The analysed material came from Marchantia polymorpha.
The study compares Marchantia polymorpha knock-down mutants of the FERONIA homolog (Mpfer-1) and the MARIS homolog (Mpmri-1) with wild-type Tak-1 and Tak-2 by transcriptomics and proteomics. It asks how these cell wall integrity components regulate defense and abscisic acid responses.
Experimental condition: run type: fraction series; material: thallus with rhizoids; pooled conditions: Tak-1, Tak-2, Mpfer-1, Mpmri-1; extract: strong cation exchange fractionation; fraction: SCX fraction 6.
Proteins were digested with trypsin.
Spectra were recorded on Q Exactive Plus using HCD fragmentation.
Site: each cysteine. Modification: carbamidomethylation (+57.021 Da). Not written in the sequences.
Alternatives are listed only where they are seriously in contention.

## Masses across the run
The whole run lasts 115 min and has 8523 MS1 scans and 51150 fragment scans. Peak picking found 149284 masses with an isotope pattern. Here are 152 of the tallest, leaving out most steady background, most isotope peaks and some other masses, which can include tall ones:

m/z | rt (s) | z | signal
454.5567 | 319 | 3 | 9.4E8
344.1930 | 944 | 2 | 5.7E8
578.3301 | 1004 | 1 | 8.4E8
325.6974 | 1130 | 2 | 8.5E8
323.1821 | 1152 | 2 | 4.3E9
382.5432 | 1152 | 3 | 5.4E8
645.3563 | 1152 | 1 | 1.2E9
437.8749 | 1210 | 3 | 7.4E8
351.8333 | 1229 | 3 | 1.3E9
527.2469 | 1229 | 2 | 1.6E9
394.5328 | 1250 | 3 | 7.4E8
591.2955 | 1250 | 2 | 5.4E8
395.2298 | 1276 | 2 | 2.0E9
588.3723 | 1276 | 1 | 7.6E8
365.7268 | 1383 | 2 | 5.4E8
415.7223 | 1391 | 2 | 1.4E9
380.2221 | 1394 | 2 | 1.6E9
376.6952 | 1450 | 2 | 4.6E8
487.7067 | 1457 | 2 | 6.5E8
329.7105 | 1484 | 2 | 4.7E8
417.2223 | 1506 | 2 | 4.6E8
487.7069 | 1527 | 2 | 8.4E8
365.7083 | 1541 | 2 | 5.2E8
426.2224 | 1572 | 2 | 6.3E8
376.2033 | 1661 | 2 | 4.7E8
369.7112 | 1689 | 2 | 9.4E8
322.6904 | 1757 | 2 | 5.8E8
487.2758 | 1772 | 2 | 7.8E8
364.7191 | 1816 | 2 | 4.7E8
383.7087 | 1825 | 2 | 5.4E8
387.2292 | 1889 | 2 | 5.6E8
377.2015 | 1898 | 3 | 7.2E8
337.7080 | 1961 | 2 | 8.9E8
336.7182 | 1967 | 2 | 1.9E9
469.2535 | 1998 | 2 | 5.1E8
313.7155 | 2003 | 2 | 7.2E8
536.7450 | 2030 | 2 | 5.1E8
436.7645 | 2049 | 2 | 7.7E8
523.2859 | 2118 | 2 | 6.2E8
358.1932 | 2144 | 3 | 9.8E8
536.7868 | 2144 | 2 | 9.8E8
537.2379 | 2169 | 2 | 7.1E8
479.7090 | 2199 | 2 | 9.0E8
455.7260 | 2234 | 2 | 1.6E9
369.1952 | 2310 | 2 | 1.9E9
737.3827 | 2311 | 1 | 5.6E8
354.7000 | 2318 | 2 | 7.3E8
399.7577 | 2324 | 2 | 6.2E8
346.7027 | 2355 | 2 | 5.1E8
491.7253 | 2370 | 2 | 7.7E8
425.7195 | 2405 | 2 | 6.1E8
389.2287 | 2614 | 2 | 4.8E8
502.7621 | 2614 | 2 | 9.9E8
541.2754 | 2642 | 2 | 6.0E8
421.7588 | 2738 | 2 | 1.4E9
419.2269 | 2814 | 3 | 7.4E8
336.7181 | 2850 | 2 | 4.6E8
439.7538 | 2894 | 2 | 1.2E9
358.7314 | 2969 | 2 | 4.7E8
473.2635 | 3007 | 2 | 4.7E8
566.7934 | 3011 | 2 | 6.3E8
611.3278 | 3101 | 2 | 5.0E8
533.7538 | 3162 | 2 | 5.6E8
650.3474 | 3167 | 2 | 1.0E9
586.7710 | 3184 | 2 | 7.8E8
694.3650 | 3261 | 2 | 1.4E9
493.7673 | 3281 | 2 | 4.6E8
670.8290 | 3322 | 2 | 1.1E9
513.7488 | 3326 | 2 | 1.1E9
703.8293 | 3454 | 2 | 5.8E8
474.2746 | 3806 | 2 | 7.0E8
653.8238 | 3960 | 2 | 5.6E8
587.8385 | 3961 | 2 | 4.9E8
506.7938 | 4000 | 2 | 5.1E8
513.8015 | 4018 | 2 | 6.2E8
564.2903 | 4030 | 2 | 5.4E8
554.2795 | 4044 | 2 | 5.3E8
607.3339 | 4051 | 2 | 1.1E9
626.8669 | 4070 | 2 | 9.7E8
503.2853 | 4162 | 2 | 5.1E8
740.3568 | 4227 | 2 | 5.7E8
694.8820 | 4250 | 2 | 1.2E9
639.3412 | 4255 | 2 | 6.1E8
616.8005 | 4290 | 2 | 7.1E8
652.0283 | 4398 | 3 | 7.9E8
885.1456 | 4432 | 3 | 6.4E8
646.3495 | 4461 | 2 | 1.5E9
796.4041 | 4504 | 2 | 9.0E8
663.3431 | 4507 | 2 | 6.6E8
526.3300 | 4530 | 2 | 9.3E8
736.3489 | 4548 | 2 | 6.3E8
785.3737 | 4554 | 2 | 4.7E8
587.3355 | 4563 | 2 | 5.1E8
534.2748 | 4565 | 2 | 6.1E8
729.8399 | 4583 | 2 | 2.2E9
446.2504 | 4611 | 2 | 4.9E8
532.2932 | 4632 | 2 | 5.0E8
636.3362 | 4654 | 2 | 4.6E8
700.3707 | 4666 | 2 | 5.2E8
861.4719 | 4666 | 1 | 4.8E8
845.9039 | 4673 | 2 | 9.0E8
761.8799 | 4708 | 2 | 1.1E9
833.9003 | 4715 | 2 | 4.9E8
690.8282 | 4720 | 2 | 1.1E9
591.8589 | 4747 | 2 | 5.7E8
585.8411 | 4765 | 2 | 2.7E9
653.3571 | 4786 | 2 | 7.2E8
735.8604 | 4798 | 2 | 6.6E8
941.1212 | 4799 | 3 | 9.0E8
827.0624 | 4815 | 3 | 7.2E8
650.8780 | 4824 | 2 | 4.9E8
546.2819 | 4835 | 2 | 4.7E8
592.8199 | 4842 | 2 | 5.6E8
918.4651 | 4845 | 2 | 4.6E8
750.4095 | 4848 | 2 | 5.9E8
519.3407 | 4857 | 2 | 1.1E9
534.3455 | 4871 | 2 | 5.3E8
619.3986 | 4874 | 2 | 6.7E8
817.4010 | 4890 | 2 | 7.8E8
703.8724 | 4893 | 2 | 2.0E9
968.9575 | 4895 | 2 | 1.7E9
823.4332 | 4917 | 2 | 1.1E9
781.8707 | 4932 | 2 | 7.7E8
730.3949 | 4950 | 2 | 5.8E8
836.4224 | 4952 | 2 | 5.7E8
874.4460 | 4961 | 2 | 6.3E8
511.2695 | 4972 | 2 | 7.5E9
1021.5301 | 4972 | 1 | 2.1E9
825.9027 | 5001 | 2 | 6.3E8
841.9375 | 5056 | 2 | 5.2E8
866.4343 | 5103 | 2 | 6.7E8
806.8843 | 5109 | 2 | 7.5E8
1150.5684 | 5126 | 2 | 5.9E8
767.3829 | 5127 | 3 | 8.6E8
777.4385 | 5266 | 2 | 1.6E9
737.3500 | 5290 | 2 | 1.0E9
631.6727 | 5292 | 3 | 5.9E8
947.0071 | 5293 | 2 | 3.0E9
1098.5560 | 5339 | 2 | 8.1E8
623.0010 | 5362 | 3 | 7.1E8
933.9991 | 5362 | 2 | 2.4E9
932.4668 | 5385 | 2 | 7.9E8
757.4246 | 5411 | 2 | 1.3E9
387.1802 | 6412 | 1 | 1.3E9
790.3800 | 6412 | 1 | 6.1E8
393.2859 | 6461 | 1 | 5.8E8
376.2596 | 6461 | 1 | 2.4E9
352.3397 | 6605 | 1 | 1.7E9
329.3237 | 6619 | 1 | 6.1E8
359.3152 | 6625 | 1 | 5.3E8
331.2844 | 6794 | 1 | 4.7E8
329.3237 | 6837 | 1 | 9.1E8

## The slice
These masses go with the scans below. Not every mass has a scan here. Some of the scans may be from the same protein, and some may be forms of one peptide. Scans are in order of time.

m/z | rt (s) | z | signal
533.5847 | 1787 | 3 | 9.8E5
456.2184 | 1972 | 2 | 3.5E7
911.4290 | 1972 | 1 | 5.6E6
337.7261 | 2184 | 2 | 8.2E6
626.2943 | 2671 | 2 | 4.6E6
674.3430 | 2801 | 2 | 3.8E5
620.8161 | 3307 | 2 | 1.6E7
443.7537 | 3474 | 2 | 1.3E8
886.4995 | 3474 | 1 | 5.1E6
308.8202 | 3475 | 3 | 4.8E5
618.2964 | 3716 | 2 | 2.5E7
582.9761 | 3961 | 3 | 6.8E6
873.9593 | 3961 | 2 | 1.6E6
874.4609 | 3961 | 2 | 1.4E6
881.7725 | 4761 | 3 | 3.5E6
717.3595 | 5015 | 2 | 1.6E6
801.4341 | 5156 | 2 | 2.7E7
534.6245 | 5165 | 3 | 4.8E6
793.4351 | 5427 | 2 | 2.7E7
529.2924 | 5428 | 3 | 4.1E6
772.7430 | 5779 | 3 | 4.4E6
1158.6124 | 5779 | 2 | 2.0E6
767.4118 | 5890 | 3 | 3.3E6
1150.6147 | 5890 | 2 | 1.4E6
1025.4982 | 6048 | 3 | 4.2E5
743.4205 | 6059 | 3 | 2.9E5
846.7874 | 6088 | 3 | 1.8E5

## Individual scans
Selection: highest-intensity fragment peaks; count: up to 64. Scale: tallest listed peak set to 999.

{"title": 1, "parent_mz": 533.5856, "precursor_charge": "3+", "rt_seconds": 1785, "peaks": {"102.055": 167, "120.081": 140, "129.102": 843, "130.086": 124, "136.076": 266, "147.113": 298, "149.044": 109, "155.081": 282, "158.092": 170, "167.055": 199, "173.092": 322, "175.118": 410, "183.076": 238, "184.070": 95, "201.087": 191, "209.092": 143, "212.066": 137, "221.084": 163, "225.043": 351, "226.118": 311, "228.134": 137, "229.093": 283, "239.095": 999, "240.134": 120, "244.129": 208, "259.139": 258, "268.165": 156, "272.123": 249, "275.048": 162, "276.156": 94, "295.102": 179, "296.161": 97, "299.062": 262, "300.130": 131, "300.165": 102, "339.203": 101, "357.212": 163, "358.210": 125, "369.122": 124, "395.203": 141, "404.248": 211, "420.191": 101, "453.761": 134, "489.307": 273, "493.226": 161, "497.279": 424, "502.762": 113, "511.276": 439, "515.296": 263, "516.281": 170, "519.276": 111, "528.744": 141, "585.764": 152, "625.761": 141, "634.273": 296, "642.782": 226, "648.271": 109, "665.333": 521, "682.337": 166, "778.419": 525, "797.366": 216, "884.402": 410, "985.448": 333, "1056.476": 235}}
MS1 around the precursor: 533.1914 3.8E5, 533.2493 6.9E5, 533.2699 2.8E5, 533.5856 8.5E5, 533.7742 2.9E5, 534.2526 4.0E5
Rank 1: EAINNATSDYDKEK as its M+1 isotope
Confidence: 99%
Runners-up: -
Protein: Uncharacterized protein (AXG93_2619s1100, A0A176VMT4)
Fragment ions: 147.113: y1 | 276.156: y2 | 404.248: y3 | 519.276: y4 | 682.337: y5 | 797.366: y6 | 884.402: y7 | 985.448: y8 | 493.226: y8^2 | 1056.476: y9 | 528.744: y9^2 | 585.764: y10^2 | 642.782: y11^2 | 201.087: b2 | 129.102: y1-18 | 130.086: y1-17 | 634.273: y11-17^2 | 183.076: b2-18 | 296.161: b3-18 | 102.055: a1 | 173.092: a2 | 300.130: int(NNA) | 136.076: immonium Y

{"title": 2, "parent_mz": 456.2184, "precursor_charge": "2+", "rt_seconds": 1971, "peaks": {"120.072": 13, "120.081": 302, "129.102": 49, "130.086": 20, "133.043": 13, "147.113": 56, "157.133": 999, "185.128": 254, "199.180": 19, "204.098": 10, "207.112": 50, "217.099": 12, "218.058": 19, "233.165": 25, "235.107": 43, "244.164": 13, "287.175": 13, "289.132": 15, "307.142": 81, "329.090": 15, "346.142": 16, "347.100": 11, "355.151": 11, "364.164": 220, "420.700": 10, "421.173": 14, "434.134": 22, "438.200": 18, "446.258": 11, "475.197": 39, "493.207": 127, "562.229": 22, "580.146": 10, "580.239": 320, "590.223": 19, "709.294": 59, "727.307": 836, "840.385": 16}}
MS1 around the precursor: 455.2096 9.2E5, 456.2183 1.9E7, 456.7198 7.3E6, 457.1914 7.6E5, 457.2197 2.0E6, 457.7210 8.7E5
Rank 1: AIFSEGCK
Confidence: 99%
Runners-up: -
Protein: Uncharacterized protein (AXG93_2619s1100, A0A176VMT4)
Fragment ions: 147.113: y1 | 307.142: y2 | 364.164: y3 | 493.207: y4 | 580.239: y5 | 727.307: y6 | 840.385: y7 | 420.700: y7^2 | 185.128: b2 | 129.102: y1-18 | 130.086: y1-17 | 289.132: y2-18 | 475.197: y4-18 | 562.229: y5-18 | 709.294: y6-18 | 355.151: y6-18^2 | 157.133: a2 | 207.112: int(FS-28) | 217.099: int(FS-18) | 218.058: int(GC) | 235.107: int(FS) | 329.090: int(EGC-18) | 347.100: int(EGC) | 421.173: int(FSEG) | 434.134: int(SEGC) | 120.081: immonium F | 133.043: immonium C(cam)

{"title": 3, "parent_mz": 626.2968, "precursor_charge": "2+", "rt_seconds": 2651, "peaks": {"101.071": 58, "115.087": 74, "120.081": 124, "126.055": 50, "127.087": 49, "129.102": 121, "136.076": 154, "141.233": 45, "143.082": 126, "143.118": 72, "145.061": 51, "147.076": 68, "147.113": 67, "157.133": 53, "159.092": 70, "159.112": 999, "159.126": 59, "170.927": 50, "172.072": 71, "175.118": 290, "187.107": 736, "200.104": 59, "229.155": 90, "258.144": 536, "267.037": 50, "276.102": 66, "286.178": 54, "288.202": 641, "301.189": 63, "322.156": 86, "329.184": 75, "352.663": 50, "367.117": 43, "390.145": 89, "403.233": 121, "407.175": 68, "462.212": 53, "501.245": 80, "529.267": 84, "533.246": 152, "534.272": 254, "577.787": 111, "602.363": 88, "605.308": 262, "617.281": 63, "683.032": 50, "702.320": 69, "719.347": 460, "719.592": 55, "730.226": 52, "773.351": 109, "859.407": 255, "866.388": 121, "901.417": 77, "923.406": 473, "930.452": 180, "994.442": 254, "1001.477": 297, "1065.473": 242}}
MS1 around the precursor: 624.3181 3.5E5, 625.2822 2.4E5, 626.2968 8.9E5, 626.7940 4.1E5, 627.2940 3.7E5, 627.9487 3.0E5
Rank 1: SVAAGM[Oxidation]NAMDLR
Confidence: 99%
Runners-up: -
Protein: Uncharacterized protein (AXG93_2619s1100, A0A176VMT4)
Fragment ions: 175.118: y1 | 288.202: y2 | 403.233: y3 | 534.272: y4 | 605.308: y5 | 719.347: y6 | 866.388: y7 | 923.406: y8 | 462.212: y8^2 | 994.442: y9 | 1065.473: y10 | 187.107: b2 | 258.144: b3 | 329.184: b4 | 533.246: b6 | 702.320: y6-17 | 859.407: y8-64 | 1001.477: y10-64 | 159.112: a2 | 301.189: a4 | 617.281: p-18^2 | 115.087: int(AA-28) | 143.082: int(AA) | 200.104: int(AAG) | 276.102: int(AGM[Oxidation]) | 390.145: int(AGM[Oxidation]N)

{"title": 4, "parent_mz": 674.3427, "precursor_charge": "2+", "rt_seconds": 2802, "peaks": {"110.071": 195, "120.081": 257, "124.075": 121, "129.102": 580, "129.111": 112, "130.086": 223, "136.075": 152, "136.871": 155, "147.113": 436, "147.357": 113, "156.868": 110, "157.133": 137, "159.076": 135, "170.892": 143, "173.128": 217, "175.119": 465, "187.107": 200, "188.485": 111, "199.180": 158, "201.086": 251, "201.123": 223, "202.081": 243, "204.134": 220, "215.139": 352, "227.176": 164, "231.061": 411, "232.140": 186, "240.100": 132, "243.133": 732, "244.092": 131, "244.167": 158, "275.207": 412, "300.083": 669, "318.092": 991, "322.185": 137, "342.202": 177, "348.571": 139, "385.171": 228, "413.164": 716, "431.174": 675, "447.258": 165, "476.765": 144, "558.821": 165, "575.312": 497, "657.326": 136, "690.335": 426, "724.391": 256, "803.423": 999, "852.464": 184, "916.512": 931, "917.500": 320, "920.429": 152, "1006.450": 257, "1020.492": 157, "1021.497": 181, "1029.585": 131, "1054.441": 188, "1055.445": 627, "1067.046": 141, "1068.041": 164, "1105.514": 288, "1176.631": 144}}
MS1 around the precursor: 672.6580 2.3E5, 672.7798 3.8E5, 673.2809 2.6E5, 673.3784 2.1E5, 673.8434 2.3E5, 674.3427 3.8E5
Rank 1: DDSIILDGAGDKK as its M+1 isotope
Confidence: 99%
Runners-up: -
Protein: Uncharacterized protein (AXG93_2619s1100, A0A176VMT4)
Fragment ions: 147.113: y1 | 275.207: y2 | 447.258: y4 | 575.312: y6 | 690.335: y7 | 803.423: y8 | 916.512: y9 | 1029.585: y10 | 558.821: y11^2 | 231.061: b2 | 318.092: b3 | 431.174: b4 | 129.102: y1-18 | 130.086: y1-17 | 300.083: b3-18 | 413.164: b4-18 | 173.128: int(SI-28) | 199.180: int(II-28) | 201.123: int(SI) | 227.176: int(II) | 244.092: int(DGA) | 342.202: int(ILD)

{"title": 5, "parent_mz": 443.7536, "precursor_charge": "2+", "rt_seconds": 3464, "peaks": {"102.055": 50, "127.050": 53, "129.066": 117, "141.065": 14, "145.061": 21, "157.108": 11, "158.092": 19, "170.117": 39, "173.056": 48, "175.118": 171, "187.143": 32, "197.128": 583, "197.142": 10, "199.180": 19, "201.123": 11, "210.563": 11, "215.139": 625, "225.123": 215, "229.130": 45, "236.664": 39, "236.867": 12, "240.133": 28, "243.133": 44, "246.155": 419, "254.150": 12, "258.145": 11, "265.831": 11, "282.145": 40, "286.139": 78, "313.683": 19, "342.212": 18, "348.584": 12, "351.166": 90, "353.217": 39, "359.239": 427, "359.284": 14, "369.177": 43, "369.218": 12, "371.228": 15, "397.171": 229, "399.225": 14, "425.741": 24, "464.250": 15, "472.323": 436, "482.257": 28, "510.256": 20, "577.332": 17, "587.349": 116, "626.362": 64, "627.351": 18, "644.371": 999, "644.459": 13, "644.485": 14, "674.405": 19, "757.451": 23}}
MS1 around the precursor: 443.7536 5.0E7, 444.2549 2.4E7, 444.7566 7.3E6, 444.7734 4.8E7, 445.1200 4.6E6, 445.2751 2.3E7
Rank 1: EIGDLIAR
Confidence: 99%
Runners-up: -
Protein: Uncharacterized protein (AXG93_2619s1100, A0A176VMT4)
Fragment ions: 175.118: y1 | 246.155: y2 | 359.239: y3 | 472.323: y4 | 236.664: y4^2 | 587.349: y5 | 644.371: y6 | 757.451: y7 | 243.133: b2 | 157.108: y1-18 | 158.092: y1-17 | 229.130: y2-17 | 342.212: y3-17 | 626.362: y6-18 | 627.351: y6-17 | 313.683: y6-18^2 | 225.123: b2-18 | 282.145: b3-18 | 397.171: b4-18 | 510.256: b5-18 | 102.055: a1 | 215.139: a2 | 145.061: int(GD-28) | 173.056: int(GD) | 286.139: int(IGD) | 399.225: int(IGDL)

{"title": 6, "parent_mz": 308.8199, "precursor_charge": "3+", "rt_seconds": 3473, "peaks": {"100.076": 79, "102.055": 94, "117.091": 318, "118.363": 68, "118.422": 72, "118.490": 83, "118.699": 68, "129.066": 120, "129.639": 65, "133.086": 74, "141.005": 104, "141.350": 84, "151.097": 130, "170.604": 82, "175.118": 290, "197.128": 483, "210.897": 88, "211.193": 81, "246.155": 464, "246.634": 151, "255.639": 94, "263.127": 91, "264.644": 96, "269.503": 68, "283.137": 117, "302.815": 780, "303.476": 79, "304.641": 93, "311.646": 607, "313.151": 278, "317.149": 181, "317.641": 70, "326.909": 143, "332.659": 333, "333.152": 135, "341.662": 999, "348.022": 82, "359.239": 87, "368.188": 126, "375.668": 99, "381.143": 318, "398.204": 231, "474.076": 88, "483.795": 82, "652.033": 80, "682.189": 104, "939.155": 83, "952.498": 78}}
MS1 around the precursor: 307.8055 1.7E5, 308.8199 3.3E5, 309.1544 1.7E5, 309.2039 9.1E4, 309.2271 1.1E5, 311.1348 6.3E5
Against scan 5, the neutral mass is about 37.95 Da heavier. The peaks in common include that scan's y1, y2 and y3.
Rank 1: EIGDLIAR, carrying a calcium ion in place of two protons (+37.947 Da) at an undetermined site
Confidence: 90%
Runners-up: -
Protein: Uncharacterized protein (AXG93_2619s1100, A0A176VMT4)
Fragment ions: 175.118: y1 | 246.155: y2 | 359.239: y3 | 313.151: y5^2 | 341.662: y6^2 | 398.204: y7^2 | 304.641: y5-17^2 | 332.659: y6-18^2 | 333.152: y6-17^2 | 102.055: a1 | 302.815: p-18^3

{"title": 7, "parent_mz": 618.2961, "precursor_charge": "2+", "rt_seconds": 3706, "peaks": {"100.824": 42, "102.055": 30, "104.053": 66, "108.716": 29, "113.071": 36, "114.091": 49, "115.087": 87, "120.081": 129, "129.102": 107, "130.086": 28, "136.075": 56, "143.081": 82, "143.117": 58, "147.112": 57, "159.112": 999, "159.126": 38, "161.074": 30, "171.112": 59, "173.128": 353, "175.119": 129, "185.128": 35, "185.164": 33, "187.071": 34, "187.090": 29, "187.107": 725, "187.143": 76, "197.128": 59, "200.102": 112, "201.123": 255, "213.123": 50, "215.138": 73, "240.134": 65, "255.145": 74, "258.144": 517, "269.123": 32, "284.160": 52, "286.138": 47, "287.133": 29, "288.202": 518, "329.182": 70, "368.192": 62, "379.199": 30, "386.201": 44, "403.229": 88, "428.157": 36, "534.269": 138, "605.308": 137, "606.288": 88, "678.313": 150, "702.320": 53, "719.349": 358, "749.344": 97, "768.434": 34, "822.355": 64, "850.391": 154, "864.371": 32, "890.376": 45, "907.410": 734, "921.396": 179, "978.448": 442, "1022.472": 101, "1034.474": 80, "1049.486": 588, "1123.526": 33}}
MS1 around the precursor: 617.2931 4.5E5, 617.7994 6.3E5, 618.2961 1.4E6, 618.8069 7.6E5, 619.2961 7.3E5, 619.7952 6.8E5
Relative to scan 3, this peptide measures about 16.00 Da lighter. Shared peaks include that scan's b3, b4, y1, y2, y3, y4, y5 and y6. Moved by the same mass: that scan's y7 to 850.391, y8 to 907.410, y9 to 978.448, y10 to 1049.486.
Rank 1: SVAAGMNAMDLR
Confidence: 99%
Runners-up: -
Protein: Uncharacterized protein (AXG93_2619s1100, A0A176VMT4)
Fragment ions: 175.119: y1 | 288.202: y2 | 403.229: y3 | 534.269: y4 | 605.308: y5 | 719.349: y6 | 850.391: y7 | 907.410: y8 | 978.448: y9 | 1049.486: y10 | 187.107: b2 | 258.144: b3 | 329.182: b4 | 386.201: b5 | 702.320: b8 | 890.376: y8-17 | 240.134: b3-18 | 368.192: b5-18 | 159.112: a2 | 115.087: int(AA-28) | 143.081: int(AA) | 143.117: int(VA-28) | 171.112: int(VA) | 200.102: int(AAG) | 104.053: immonium M

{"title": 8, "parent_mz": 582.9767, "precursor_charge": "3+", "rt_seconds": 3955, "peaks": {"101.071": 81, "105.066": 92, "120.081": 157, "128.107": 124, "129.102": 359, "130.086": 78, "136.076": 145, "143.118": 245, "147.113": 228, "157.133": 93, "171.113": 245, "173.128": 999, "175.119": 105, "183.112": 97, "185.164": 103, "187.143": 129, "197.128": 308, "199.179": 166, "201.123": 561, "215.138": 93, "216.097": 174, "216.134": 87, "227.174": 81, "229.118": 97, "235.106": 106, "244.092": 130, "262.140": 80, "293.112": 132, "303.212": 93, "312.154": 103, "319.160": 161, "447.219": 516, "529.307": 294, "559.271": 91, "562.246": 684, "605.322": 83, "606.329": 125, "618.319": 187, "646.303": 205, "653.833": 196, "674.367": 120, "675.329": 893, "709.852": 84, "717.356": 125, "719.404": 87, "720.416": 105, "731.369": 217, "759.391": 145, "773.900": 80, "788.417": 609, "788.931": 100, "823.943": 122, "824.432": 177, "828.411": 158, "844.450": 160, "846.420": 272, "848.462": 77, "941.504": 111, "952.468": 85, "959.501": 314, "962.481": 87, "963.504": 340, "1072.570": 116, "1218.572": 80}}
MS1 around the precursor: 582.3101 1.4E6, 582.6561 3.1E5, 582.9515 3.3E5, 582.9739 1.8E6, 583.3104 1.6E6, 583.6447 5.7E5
Rank 1: VTISKDDSIILDGAGDK
Confidence: 99%
Runners-up: -
Protein: Uncharacterized protein (AXG93_2619s1100, A0A176VMT4)
Fragment ions: 147.113: y1 | 262.140: y2 | 319.160: y3 | 447.219: y5 | 562.246: y6 | 675.329: y7 | 788.417: y8 | 1218.572: y12 | 717.356: y14^2 | 773.900: y15^2 | 824.432: y16^2 | 201.123: b2 | 759.391: b7 | 846.420: b8 | 959.501: b9 | 129.102: y1-18 | 130.086: y1-17 | 183.112: b2-18 | 828.411: b8-18 | 941.504: b9-18 | 173.128: a2 | 187.143: int(TI-28) | 197.128: int(TI-18) | 199.179: int(II-28) | 215.138: int(TI) | 216.134: int(SK) | 227.174: int(II) | 229.118: int(LD) | 244.092: int(DGA)

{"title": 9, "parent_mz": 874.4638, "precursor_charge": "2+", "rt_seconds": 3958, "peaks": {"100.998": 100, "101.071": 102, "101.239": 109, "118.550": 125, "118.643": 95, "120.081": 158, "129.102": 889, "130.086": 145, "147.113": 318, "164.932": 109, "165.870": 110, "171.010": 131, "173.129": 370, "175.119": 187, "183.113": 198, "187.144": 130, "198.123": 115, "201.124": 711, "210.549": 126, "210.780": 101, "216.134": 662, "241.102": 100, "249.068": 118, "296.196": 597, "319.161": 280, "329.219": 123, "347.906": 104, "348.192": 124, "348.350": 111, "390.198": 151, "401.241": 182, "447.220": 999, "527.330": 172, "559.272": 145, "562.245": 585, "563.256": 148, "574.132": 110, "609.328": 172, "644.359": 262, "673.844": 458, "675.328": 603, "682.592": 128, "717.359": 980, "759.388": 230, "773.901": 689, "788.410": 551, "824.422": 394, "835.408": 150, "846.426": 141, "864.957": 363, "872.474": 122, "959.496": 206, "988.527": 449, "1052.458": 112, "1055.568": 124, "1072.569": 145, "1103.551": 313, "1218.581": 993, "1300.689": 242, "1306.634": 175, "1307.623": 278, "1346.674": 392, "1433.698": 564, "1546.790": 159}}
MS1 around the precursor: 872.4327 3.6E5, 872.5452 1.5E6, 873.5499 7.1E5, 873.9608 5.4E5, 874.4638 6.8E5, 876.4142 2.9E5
Rank 1: VTISKDDSIILDGAGDK as its M+1 isotope
Confidence: 99%
Runners-up: -
Protein: Uncharacterized protein (AXG93_2619s1100, A0A176VMT4)
Fragment ions: 147.113: y1 | 319.161: y3 | 390.198: y4 | 447.220: y5 | 562.245: y6 | 675.328: y7 | 788.410: y8 | 988.527: y10 | 1103.551: y11 | 1218.581: y12 | 1346.674: y13 | 673.844: y13^2 | 1433.698: y14 | 717.359: y14^2 | 1546.790: y15 | 773.901: y15^2 | 824.422: y16^2 | 201.124: b2 | 401.241: b4 | 644.359: b6 | 759.388: b7 | 846.426: b8 | 959.496: b9 | 1072.569: b10 | 1300.689: b12 | 129.102: y1-18 | 130.086: y1-17 | 183.113: b2-18 | 296.196: b3-18 | 1055.568: b10-17 | 173.129: a2 | 864.957: p-18^2 | 198.123: int(SK-18) | 216.134: int(SK) | 329.219: int(ISK)

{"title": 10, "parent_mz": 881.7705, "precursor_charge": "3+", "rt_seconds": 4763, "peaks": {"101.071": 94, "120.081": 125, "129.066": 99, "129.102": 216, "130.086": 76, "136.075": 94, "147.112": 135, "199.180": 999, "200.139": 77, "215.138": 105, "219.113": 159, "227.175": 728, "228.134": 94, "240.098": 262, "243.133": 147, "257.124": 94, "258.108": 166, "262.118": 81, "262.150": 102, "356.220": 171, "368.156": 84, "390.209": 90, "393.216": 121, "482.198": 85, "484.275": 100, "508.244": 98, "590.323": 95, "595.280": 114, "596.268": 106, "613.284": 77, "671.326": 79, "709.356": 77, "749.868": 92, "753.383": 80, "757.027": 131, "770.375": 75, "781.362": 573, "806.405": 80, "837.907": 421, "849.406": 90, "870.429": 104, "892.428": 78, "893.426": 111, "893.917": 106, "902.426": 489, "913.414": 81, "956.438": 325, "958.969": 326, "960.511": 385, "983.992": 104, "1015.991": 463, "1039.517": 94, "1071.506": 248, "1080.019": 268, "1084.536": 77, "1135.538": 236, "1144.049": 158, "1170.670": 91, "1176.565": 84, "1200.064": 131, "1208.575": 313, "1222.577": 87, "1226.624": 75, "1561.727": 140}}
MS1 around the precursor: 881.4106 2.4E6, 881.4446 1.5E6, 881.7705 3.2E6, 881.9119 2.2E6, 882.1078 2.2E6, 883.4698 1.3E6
Rank 1: LLEQQNLEIGYDAAKGEYVDM[Oxidation]VK as its M+1 isotope
Confidence: 99%
Runners-up: -
Protein: Uncharacterized protein (AXG93_2619s1100, A0A176VMT4)
Fragment ions: 147.112: y1 | 393.216: y3 | 508.244: y4 | 770.375: y6 | 956.438: y8 | 1084.536: y9 | 671.326: y12^2 | 1561.727: y14 | 781.362: y14^2 | 837.907: y15^2 | 902.426: y16^2 | 958.969: y17^2 | 1015.991: y18^2 | 1080.019: y19^2 | 1144.049: y20^2 | 1208.575: y21^2 | 227.175: b2 | 356.220: b3 | 484.275: b4 | 129.102: y1-18 | 130.086: y1-17 | 870.429: y16-64^2 | 893.426: y16-18^2 | 893.917: y16-17^2 | 983.992: y18-64^2 | 1071.506: y19-17^2 | 1135.538: y20-17^2 | 1176.565: y21-64^2 | 1200.064: y21-17^2 | 709.356: b6-17 | 199.180: a2 | 200.139: int(AK) | 215.138: int(LE-28) | 228.134: int(NL) | 240.098: int(EQ-18) | 243.133: int(LE) | 257.124: int(QQ) | 258.108: int(EQ) | 101.071: immonium Q | 136.075: immonium Y

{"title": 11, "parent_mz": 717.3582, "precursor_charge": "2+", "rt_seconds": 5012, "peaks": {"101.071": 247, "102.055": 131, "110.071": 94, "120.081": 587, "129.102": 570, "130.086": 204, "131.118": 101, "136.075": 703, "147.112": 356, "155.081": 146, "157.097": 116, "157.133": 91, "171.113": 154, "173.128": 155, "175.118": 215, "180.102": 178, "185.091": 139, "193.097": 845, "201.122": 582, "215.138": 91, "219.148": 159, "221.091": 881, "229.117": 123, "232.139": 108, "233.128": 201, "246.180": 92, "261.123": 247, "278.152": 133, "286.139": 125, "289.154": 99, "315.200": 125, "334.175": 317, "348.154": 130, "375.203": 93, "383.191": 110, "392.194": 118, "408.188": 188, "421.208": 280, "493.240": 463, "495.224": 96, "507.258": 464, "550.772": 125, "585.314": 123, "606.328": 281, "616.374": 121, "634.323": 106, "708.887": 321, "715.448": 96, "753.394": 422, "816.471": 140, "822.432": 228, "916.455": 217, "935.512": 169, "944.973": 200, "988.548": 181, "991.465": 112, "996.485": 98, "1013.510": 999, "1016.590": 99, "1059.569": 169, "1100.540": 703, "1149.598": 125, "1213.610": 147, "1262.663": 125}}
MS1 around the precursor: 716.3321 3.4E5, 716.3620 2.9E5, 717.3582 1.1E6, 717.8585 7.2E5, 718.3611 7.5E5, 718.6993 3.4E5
Rank 1: GYISPYFITNMK
Confidence: 99%
Runners-up: -
Protein: Uncharacterized protein (AXG93_2619s1100, A0A176VMT4)
Fragment ions: 147.112: y1 | 278.152: y2 | 392.194: y3 | 493.240: y4 | 606.328: y5 | 753.394: y6 | 916.455: y7 | 1013.510: y8 | 507.258: y8^2 | 1100.540: y9 | 550.772: y9^2 | 221.091: b2 | 334.175: b3 | 421.208: b4 | 129.102: y1-18 | 130.086: y1-17 | 261.123: y2-17 | 996.485: y8-17 | 193.097: a2 | 157.097: int(SP-28) | 173.128: int(IS-28) | 185.091: int(SP) | 201.122: int(IS) | 215.138: int(IT) | 348.154: int(SPY) | 408.188: int(PYF) | 495.224: int(SPYF) | 120.081: immonium F | 136.075: immonium Y

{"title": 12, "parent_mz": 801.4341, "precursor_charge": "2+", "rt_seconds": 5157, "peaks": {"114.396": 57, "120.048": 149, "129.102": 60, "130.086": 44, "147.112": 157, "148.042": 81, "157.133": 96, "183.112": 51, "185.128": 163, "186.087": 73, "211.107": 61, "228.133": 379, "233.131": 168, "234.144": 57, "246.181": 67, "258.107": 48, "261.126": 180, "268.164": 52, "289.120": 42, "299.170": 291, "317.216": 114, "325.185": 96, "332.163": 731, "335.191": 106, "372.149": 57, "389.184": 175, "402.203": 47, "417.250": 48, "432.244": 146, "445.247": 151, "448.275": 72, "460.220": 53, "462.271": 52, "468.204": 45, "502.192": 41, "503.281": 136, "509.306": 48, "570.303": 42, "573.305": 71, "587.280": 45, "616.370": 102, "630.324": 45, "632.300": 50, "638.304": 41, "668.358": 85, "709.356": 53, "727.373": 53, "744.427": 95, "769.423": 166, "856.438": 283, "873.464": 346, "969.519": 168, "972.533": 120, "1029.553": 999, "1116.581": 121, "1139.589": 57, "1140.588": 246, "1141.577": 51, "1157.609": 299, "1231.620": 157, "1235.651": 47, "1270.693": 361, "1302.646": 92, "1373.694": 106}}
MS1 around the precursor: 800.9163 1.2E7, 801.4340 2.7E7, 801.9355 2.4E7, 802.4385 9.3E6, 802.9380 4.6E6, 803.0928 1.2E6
Rank 1: ALM[Oxidation]LQGVEQLADAVK
Confidence: 99%
Runners-up: -
Protein: Uncharacterized protein (AXG93_2619s1100, A0A176VMT4)
Fragment ions: 147.112: y1 | 246.181: y2 | 317.216: y3 | 432.244: y4 | 503.281: y5 | 616.370: y6 | 744.427: y7 | 873.464: y8 | 972.533: y9 | 1029.553: y10 | 1157.609: y11 | 1270.693: y12 | 185.128: b2 | 332.163: b3 | 445.247: b4 | 573.305: b5 | 630.324: b6 | 129.102: y1-18 | 130.086: y1-17 | 856.438: y8-17 | 1140.588: y11-17 | 570.303: y11-18^2 | 268.164: b3-64 | 509.306: b5-64 | 157.133: a2 | 417.250: a4 | 186.087: int(QG) | 233.131: int(LM[Oxidation]-28) | 258.107: int(EQ) | 261.126: int(LM[Oxidation]) | 389.184: int(M[Oxidation]LQ)
Probable co-eluting peptide: INAADFLSTGYLTSK/2 at m/z 800.92, with 228.133: b2 | 234.144: y2 | 299.170: b3 | 335.191: y3 | 448.275: y4 | 632.300: b6 | 668.358: y6 | 969.519: y9 | 1231.620: y11 | 1302.646: y12 | 1373.694: y13

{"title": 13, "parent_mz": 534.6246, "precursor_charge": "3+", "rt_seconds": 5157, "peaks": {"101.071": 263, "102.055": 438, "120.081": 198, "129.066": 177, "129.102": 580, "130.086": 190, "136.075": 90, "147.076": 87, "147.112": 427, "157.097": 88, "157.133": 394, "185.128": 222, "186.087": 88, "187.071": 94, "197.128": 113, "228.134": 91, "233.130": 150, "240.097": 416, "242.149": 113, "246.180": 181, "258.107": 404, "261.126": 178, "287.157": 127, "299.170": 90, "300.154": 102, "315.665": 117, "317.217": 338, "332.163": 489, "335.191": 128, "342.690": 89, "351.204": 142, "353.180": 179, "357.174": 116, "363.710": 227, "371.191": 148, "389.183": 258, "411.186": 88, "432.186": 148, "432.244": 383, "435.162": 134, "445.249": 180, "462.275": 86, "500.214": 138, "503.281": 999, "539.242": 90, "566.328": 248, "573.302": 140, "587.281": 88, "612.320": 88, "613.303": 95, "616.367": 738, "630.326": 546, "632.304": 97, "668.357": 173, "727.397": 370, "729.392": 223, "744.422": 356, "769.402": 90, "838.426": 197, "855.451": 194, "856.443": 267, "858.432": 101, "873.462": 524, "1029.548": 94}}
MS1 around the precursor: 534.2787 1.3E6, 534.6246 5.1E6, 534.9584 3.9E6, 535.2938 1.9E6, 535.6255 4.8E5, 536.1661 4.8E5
The same neutral mass as scan 12, in a different charge state and at about the same time. The peaks in common include that scan's y2, y3, y4, y5, y6, y7, y8 and y10.
Rank 1: ALM[Oxidation]LQGVEQLADAVK
Confidence: 99%
Runners-up: -
Protein: Uncharacterized protein (AXG93_2619s1100, A0A176VMT4)
Fragment ions: 147.112: y1 | 246.180: y2 | 317.217: y3 | 432.244: y4 | 503.281: y5 | 616.367: y6 | 744.422: y7 | 873.462: y8 | 1029.548: y10 | 185.128: b2 | 332.163: b3 | 445.249: b4 | 573.302: b5 | 630.326: b6 | 729.392: b7 | 858.432: b8 | 129.102: y1-18 | 130.086: y1-17 | 727.397: y7-17 | 363.710: y7-18^2 | 855.451: y8-18 | 856.443: y8-17 | 566.328: b6-64 | 612.320: b6-18 | 613.303: b6-17 | 157.133: a2 | 157.097: int(GV) | 186.087: int(QG) | 187.071: int(AD) | 233.130: int(LM[Oxidation]-28) | 240.097: int(EQ-18) | 242.149: int(LQ) | 258.107: int(EQ) | 261.126: int(LM[Oxidation]) | 299.170: int(LQG) | 300.154: int(LAD) | 353.180: int(EQL-18) | 357.174: int(VEQ) | 371.191: int(EQL) | 389.183: int(M[Oxidation]LQ) | 101.071: immonium Q | 102.055: immonium E

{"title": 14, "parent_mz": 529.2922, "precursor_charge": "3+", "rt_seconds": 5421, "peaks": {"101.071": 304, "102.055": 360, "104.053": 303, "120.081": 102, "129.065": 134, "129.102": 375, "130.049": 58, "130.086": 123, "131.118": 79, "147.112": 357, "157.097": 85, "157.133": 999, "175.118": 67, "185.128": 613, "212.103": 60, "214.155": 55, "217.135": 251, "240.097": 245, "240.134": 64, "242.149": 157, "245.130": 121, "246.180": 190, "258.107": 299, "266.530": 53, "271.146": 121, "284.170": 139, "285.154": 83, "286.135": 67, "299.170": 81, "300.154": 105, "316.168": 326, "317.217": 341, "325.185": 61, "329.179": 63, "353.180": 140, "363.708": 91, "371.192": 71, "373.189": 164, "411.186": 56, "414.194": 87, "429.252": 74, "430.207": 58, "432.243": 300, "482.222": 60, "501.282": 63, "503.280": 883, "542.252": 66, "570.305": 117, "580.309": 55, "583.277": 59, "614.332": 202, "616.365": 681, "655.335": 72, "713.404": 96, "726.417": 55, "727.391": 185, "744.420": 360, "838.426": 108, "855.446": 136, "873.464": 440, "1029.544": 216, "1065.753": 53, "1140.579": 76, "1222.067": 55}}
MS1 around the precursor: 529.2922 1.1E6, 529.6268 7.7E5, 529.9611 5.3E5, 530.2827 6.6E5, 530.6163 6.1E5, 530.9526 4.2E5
Relative to scan 13, this peptide measures about 16.00 Da lighter. Shared peaks include scan 13's y2, y3, y4, y5, y6, y7, y8 and y10. Shifted by that mass: scan 13's b3 to 316.168, b4 to 429.252, b6 to 614.332, b7 to 713.404.
Rank 1: ALMLQGVEQLADAVK
Confidence: 99%
Runners-up: -
Protein: Uncharacterized protein (AXG93_2619s1100, A0A176VMT4)
Fragment ions: 147.112: y1 | 246.180: y2 | 317.217: y3 | 432.243: y4 | 503.280: y5 | 616.365: y6 | 744.420: y7 | 873.464: y8 | 1029.544: y10 | 185.128: b2 | 316.168: b3 | 429.252: b4 | 614.332: b6 | 713.404: b7 | 129.102: y1-18 | 130.086: y1-17 | 726.417: y7-18 | 727.391: y7-17 | 363.708: y7-18^2 | 855.446: y8-18 | 1140.579: y11-17 | 570.305: y11-18^2 | 157.133: a2 | 157.097: int(GV) | 214.155: int(LQ-28) | 217.135: int(LM-28) | 240.097: int(EQ-18) | 242.149: int(LQ) | 245.130: int(LM) | 258.107: int(EQ) | 285.154: int(QGV) | 299.170: int(LQG) | 300.154: int(LAD) | 353.180: int(EQL-18) | 371.192: int(EQL) | 373.189: int(MLQ) | 414.194: int(QGVE) | 430.207: int(MLQG) | 101.071: immonium Q | 102.055: immonium E | 104.053: immonium M

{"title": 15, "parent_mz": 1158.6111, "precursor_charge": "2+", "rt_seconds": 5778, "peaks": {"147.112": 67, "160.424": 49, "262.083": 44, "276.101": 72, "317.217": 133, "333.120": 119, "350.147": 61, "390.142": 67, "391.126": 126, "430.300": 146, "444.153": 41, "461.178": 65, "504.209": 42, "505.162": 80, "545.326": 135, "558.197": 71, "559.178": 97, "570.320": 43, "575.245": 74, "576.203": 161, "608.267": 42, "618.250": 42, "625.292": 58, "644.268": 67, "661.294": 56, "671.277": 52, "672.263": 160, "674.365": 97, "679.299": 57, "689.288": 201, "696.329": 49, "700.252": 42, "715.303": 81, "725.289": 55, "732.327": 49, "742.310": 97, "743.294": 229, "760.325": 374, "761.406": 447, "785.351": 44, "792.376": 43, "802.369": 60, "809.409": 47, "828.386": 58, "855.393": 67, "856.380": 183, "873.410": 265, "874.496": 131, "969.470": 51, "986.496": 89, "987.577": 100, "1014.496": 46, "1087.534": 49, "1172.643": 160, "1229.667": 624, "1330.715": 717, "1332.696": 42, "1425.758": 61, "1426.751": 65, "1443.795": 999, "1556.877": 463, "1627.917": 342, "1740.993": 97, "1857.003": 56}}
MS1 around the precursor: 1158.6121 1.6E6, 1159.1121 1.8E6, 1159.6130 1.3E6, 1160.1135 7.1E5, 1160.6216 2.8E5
Rank 1: ANM[Oxidation]QDLAILTGGQLISEDLGLK
Confidence: 99%
Runners-up: -
Protein: Uncharacterized protein (AXG93_2619s1100, A0A176VMT4)
Fragment ions: 147.112: y1 | 317.217: y3 | 430.300: y4 | 545.326: y5 | 674.365: y6 | 761.406: y7 | 1172.643: y11 | 1229.667: y12 | 1330.715: y13 | 1443.795: y14 | 1556.877: y15 | 1627.917: y16 | 1740.993: y17 | 333.120: b3 | 461.178: b4 | 576.203: b5 | 689.288: b6 | 760.325: b7 | 873.410: b8 | 986.496: b9 | 1087.534: b10 | 444.153: b4-17 | 558.197: b5-18 | 559.178: b5-17 | 625.292: b6-64 | 671.277: b6-18 | 672.263: b6-17 | 696.329: b7-64 | 742.310: b7-18 | 743.294: b7-17 | 809.409: b8-64 | 855.393: b8-18 | 856.380: b8-17 | 969.470: b9-17 | 661.294: a6 | 732.327: a7 | 262.083: int(NM[Oxidation]) | 276.101: int(M[Oxidation]Q) | 390.142: int(NM[Oxidation]Q) | 391.126: int(M[Oxidation]QD) | 504.209: int(M[Oxidation]QDL)

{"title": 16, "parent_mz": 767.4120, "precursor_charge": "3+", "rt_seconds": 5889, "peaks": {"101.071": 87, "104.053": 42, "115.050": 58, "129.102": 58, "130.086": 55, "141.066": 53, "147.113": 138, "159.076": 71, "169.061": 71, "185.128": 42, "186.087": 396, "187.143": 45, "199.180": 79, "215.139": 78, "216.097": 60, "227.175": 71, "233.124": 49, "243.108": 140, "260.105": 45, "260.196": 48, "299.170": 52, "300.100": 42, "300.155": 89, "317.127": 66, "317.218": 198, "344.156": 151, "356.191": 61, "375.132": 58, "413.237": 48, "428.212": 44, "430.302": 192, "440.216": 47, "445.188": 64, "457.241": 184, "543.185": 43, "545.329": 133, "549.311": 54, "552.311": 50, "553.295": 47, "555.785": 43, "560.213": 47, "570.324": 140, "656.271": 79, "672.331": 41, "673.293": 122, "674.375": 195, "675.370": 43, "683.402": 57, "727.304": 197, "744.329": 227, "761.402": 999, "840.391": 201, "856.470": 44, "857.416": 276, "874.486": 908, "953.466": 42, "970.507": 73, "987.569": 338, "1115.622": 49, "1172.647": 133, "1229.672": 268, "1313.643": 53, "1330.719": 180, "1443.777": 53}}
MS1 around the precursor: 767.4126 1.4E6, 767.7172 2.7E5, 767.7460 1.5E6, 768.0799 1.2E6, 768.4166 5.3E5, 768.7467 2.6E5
Against scan 15, this peptide measures about 15.99 Da lighter. The peaks in common include that scan's y3, y4, y5, y6, y7, y11, y12 and y13. Shifted by that mass: that scan's b3 to 317.127, b4 to 445.188, b5 to 560.213, b6 to 673.293, b7 to 744.329.
Rank 1: ANMQDLAILTGGQLISEDLGLK
Confidence: 99%
Runners-up: -
Protein: Uncharacterized protein (AXG93_2619s1100, A0A176VMT4)
Fragment ions: 147.113: y1 | 260.196: y2 | 317.218: y3 | 430.302: y4 | 545.329: y5 | 674.375: y6 | 761.402: y7 | 874.486: y8 | 987.569: y9 | 1115.622: y10 | 1172.647: y11 | 1229.672: y12 | 1330.719: y13 | 186.087: b2 | 317.127: b3 | 445.188: b4 | 560.213: b5 | 673.293: b6 | 744.329: b7 | 857.416: b8 | 970.507: b9 | 1313.643: b13 | 129.102: y1-18 | 130.086: y1-17 | 856.470: y8-18 | 549.311: y10-18^2 | 169.061: b2-17 | 300.100: b3-17 | 543.185: b5-17 | 656.271: b6-17 | 727.304: b7-17 | 840.391: b8-17 | 953.466: b9-17 | 115.050: int(GG) | 141.066: int(TG-18) | 159.076: int(TG) | 185.128: int(LA) | 187.143: int(LT-28) | 199.180: int(IL-28) | 215.139: int(LT) | 216.097: int(TGG) | 227.175: int(IL) | 243.108: int(GGQ) | 260.105: int(MQ) | 299.170: int(GQL) | 300.155: int(DLA) | 344.156: int(TGGQ) | 356.191: int(GGQL) | 375.132: int(MQD) | 413.237: int(DLAI) | 428.212: int(QDLA) | 101.071: immonium Q | 104.053: immonium M

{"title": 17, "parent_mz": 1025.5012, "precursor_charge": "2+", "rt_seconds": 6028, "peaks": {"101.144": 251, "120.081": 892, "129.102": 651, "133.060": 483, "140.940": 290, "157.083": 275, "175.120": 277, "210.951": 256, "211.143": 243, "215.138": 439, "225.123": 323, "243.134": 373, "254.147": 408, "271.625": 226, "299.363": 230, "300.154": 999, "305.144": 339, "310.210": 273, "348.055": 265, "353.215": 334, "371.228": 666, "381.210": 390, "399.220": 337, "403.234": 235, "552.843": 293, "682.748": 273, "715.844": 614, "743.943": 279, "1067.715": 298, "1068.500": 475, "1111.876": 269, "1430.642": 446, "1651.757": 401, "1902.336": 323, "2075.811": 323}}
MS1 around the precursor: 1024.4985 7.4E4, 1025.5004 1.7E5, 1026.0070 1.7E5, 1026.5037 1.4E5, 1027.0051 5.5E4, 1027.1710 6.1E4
Rank 1: unidentified

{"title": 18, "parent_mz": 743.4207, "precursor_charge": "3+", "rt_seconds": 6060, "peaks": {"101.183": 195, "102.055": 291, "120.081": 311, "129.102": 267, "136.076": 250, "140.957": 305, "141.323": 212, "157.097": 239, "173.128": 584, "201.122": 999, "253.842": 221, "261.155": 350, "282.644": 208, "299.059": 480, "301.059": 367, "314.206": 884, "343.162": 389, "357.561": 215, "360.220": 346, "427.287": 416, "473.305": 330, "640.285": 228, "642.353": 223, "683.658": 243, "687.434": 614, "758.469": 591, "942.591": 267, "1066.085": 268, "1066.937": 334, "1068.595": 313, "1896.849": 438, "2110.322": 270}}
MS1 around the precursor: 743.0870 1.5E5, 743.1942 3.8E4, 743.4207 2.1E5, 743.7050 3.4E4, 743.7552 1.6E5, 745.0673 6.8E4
Rank 1: SLLIVAEDVESEALATLIVNK as its M+1 isotope
Confidence: 90%
Runners-up: -
Protein: Uncharacterized protein (AXG93_2619s1100, A0A176VMT4)
Fragment ions: 261.155: y2 | 360.220: y3 | 473.305: y4 | 687.434: y6 | 758.469: y7 | 942.591: y9 | 201.122: b2 | 314.206: b3 | 427.287: b4 | 129.102: y1-18 | 173.128: a2 | 102.055: immonium E

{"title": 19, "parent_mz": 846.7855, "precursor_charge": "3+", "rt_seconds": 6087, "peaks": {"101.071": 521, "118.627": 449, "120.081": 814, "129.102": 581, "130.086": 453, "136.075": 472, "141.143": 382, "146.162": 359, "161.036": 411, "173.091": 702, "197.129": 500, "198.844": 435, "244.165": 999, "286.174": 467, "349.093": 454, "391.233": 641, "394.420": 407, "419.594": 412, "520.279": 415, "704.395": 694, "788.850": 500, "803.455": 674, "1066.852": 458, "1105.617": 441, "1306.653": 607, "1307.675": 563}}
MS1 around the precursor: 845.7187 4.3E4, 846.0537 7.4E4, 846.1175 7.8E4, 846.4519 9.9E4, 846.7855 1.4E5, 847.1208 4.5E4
Rank 1: TALTDAASVSSLLTTTEAVIAEFPK as its M+2 isotope
Confidence: 90%
Runners-up: -
Protein: Uncharacterized protein (AXG93_2619s1100, A0A176VMT4)
Fragment ions: 244.165: y2 | 391.233: y3 | 520.279: y4 | 704.395: y6 | 803.455: y7 | 173.091: b2 | 286.174: b3 | 129.102: y1-18 | 130.086: y1-17 | 120.081: immonium F

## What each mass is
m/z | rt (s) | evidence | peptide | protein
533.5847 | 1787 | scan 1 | EAINNATSDYDKEK as its M+1 isotope | Uncharacterized protein (A0A176VMT4)
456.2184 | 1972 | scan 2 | AIFSEGCK | Uncharacterized protein (A0A176VMT4)
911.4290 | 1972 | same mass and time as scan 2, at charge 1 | AIFSEGCK | Uncharacterized protein (A0A176VMT4)
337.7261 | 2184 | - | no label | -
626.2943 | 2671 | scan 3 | SVAAGM[Oxidation]NAMDLR | Uncharacterized protein (A0A176VMT4)
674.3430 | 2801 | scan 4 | DDSIILDGAGDKK as its M+1 isotope | Uncharacterized protein (A0A176VMT4)
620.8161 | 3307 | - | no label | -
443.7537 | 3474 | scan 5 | EIGDLIAR | Uncharacterized protein (A0A176VMT4)
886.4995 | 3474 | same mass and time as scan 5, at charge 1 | EIGDLIAR | Uncharacterized protein (A0A176VMT4)
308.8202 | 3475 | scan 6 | EIGDLIAR, carrying a calcium ion in place of two protons (+37.947 Da) at an undetermined site | Uncharacterized protein (A0A176VMT4)
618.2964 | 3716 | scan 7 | SVAAGMNAMDLR | Uncharacterized protein (A0A176VMT4)
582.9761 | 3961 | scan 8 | VTISKDDSIILDGAGDK | Uncharacterized protein (A0A176VMT4)
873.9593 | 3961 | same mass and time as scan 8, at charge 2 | VTISKDDSIILDGAGDK | Uncharacterized protein (A0A176VMT4)
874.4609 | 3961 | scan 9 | VTISKDDSIILDGAGDK as its M+1 isotope | Uncharacterized protein (A0A176VMT4)
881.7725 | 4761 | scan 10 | LLEQQNLEIGYDAAKGEYVDM[Oxidation]VK as its M+1 isotope | Uncharacterized protein (A0A176VMT4)
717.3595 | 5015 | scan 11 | GYISPYFITNMK | Uncharacterized protein (A0A176VMT4)
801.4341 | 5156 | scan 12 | ALM[Oxidation]LQGVEQLADAVK | Uncharacterized protein (A0A176VMT4)
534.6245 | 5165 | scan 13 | ALM[Oxidation]LQGVEQLADAVK | Uncharacterized protein (A0A176VMT4)
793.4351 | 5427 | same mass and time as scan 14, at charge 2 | ALMLQGVEQLADAVK | Uncharacterized protein (A0A176VMT4)
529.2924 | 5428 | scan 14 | ALMLQGVEQLADAVK | Uncharacterized protein (A0A176VMT4)
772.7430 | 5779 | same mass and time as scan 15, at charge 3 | ANM[Oxidation]QDLAILTGGQLISEDLGLK | Uncharacterized protein (A0A176VMT4)
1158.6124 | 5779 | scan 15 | ANM[Oxidation]QDLAILTGGQLISEDLGLK | Uncharacterized protein (A0A176VMT4)
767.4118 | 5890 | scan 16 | ANMQDLAILTGGQLISEDLGLK | Uncharacterized protein (A0A176VMT4)
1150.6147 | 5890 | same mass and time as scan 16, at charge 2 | ANMQDLAILTGGQLISEDLGLK | Uncharacterized protein (A0A176VMT4)
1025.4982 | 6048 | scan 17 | no label | -
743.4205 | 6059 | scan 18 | SLLIVAEDVESEALATLIVNK as its M+1 isotope | Uncharacterized protein (A0A176VMT4)
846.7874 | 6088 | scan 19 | TALTDAASVSSLLTTTEAVIAEFPK as its M+2 isotope | Uncharacterized protein (A0A176VMT4)

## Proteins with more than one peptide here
- Scans 1, 2, 3, 4, 5, 6, 7, 8, 9, 10, 11, 12, 13, 14, 15, 16, 18 and 19: 12 peptides of Uncharacterized protein (AXG93_2619s1100, A0A176VMT4). These scans cover residues 47-61, 131-150, 190-197, 231-242, 279-299, 320-341, 356-373, 384-397, 504-526 and 538-562 of its 600 residues.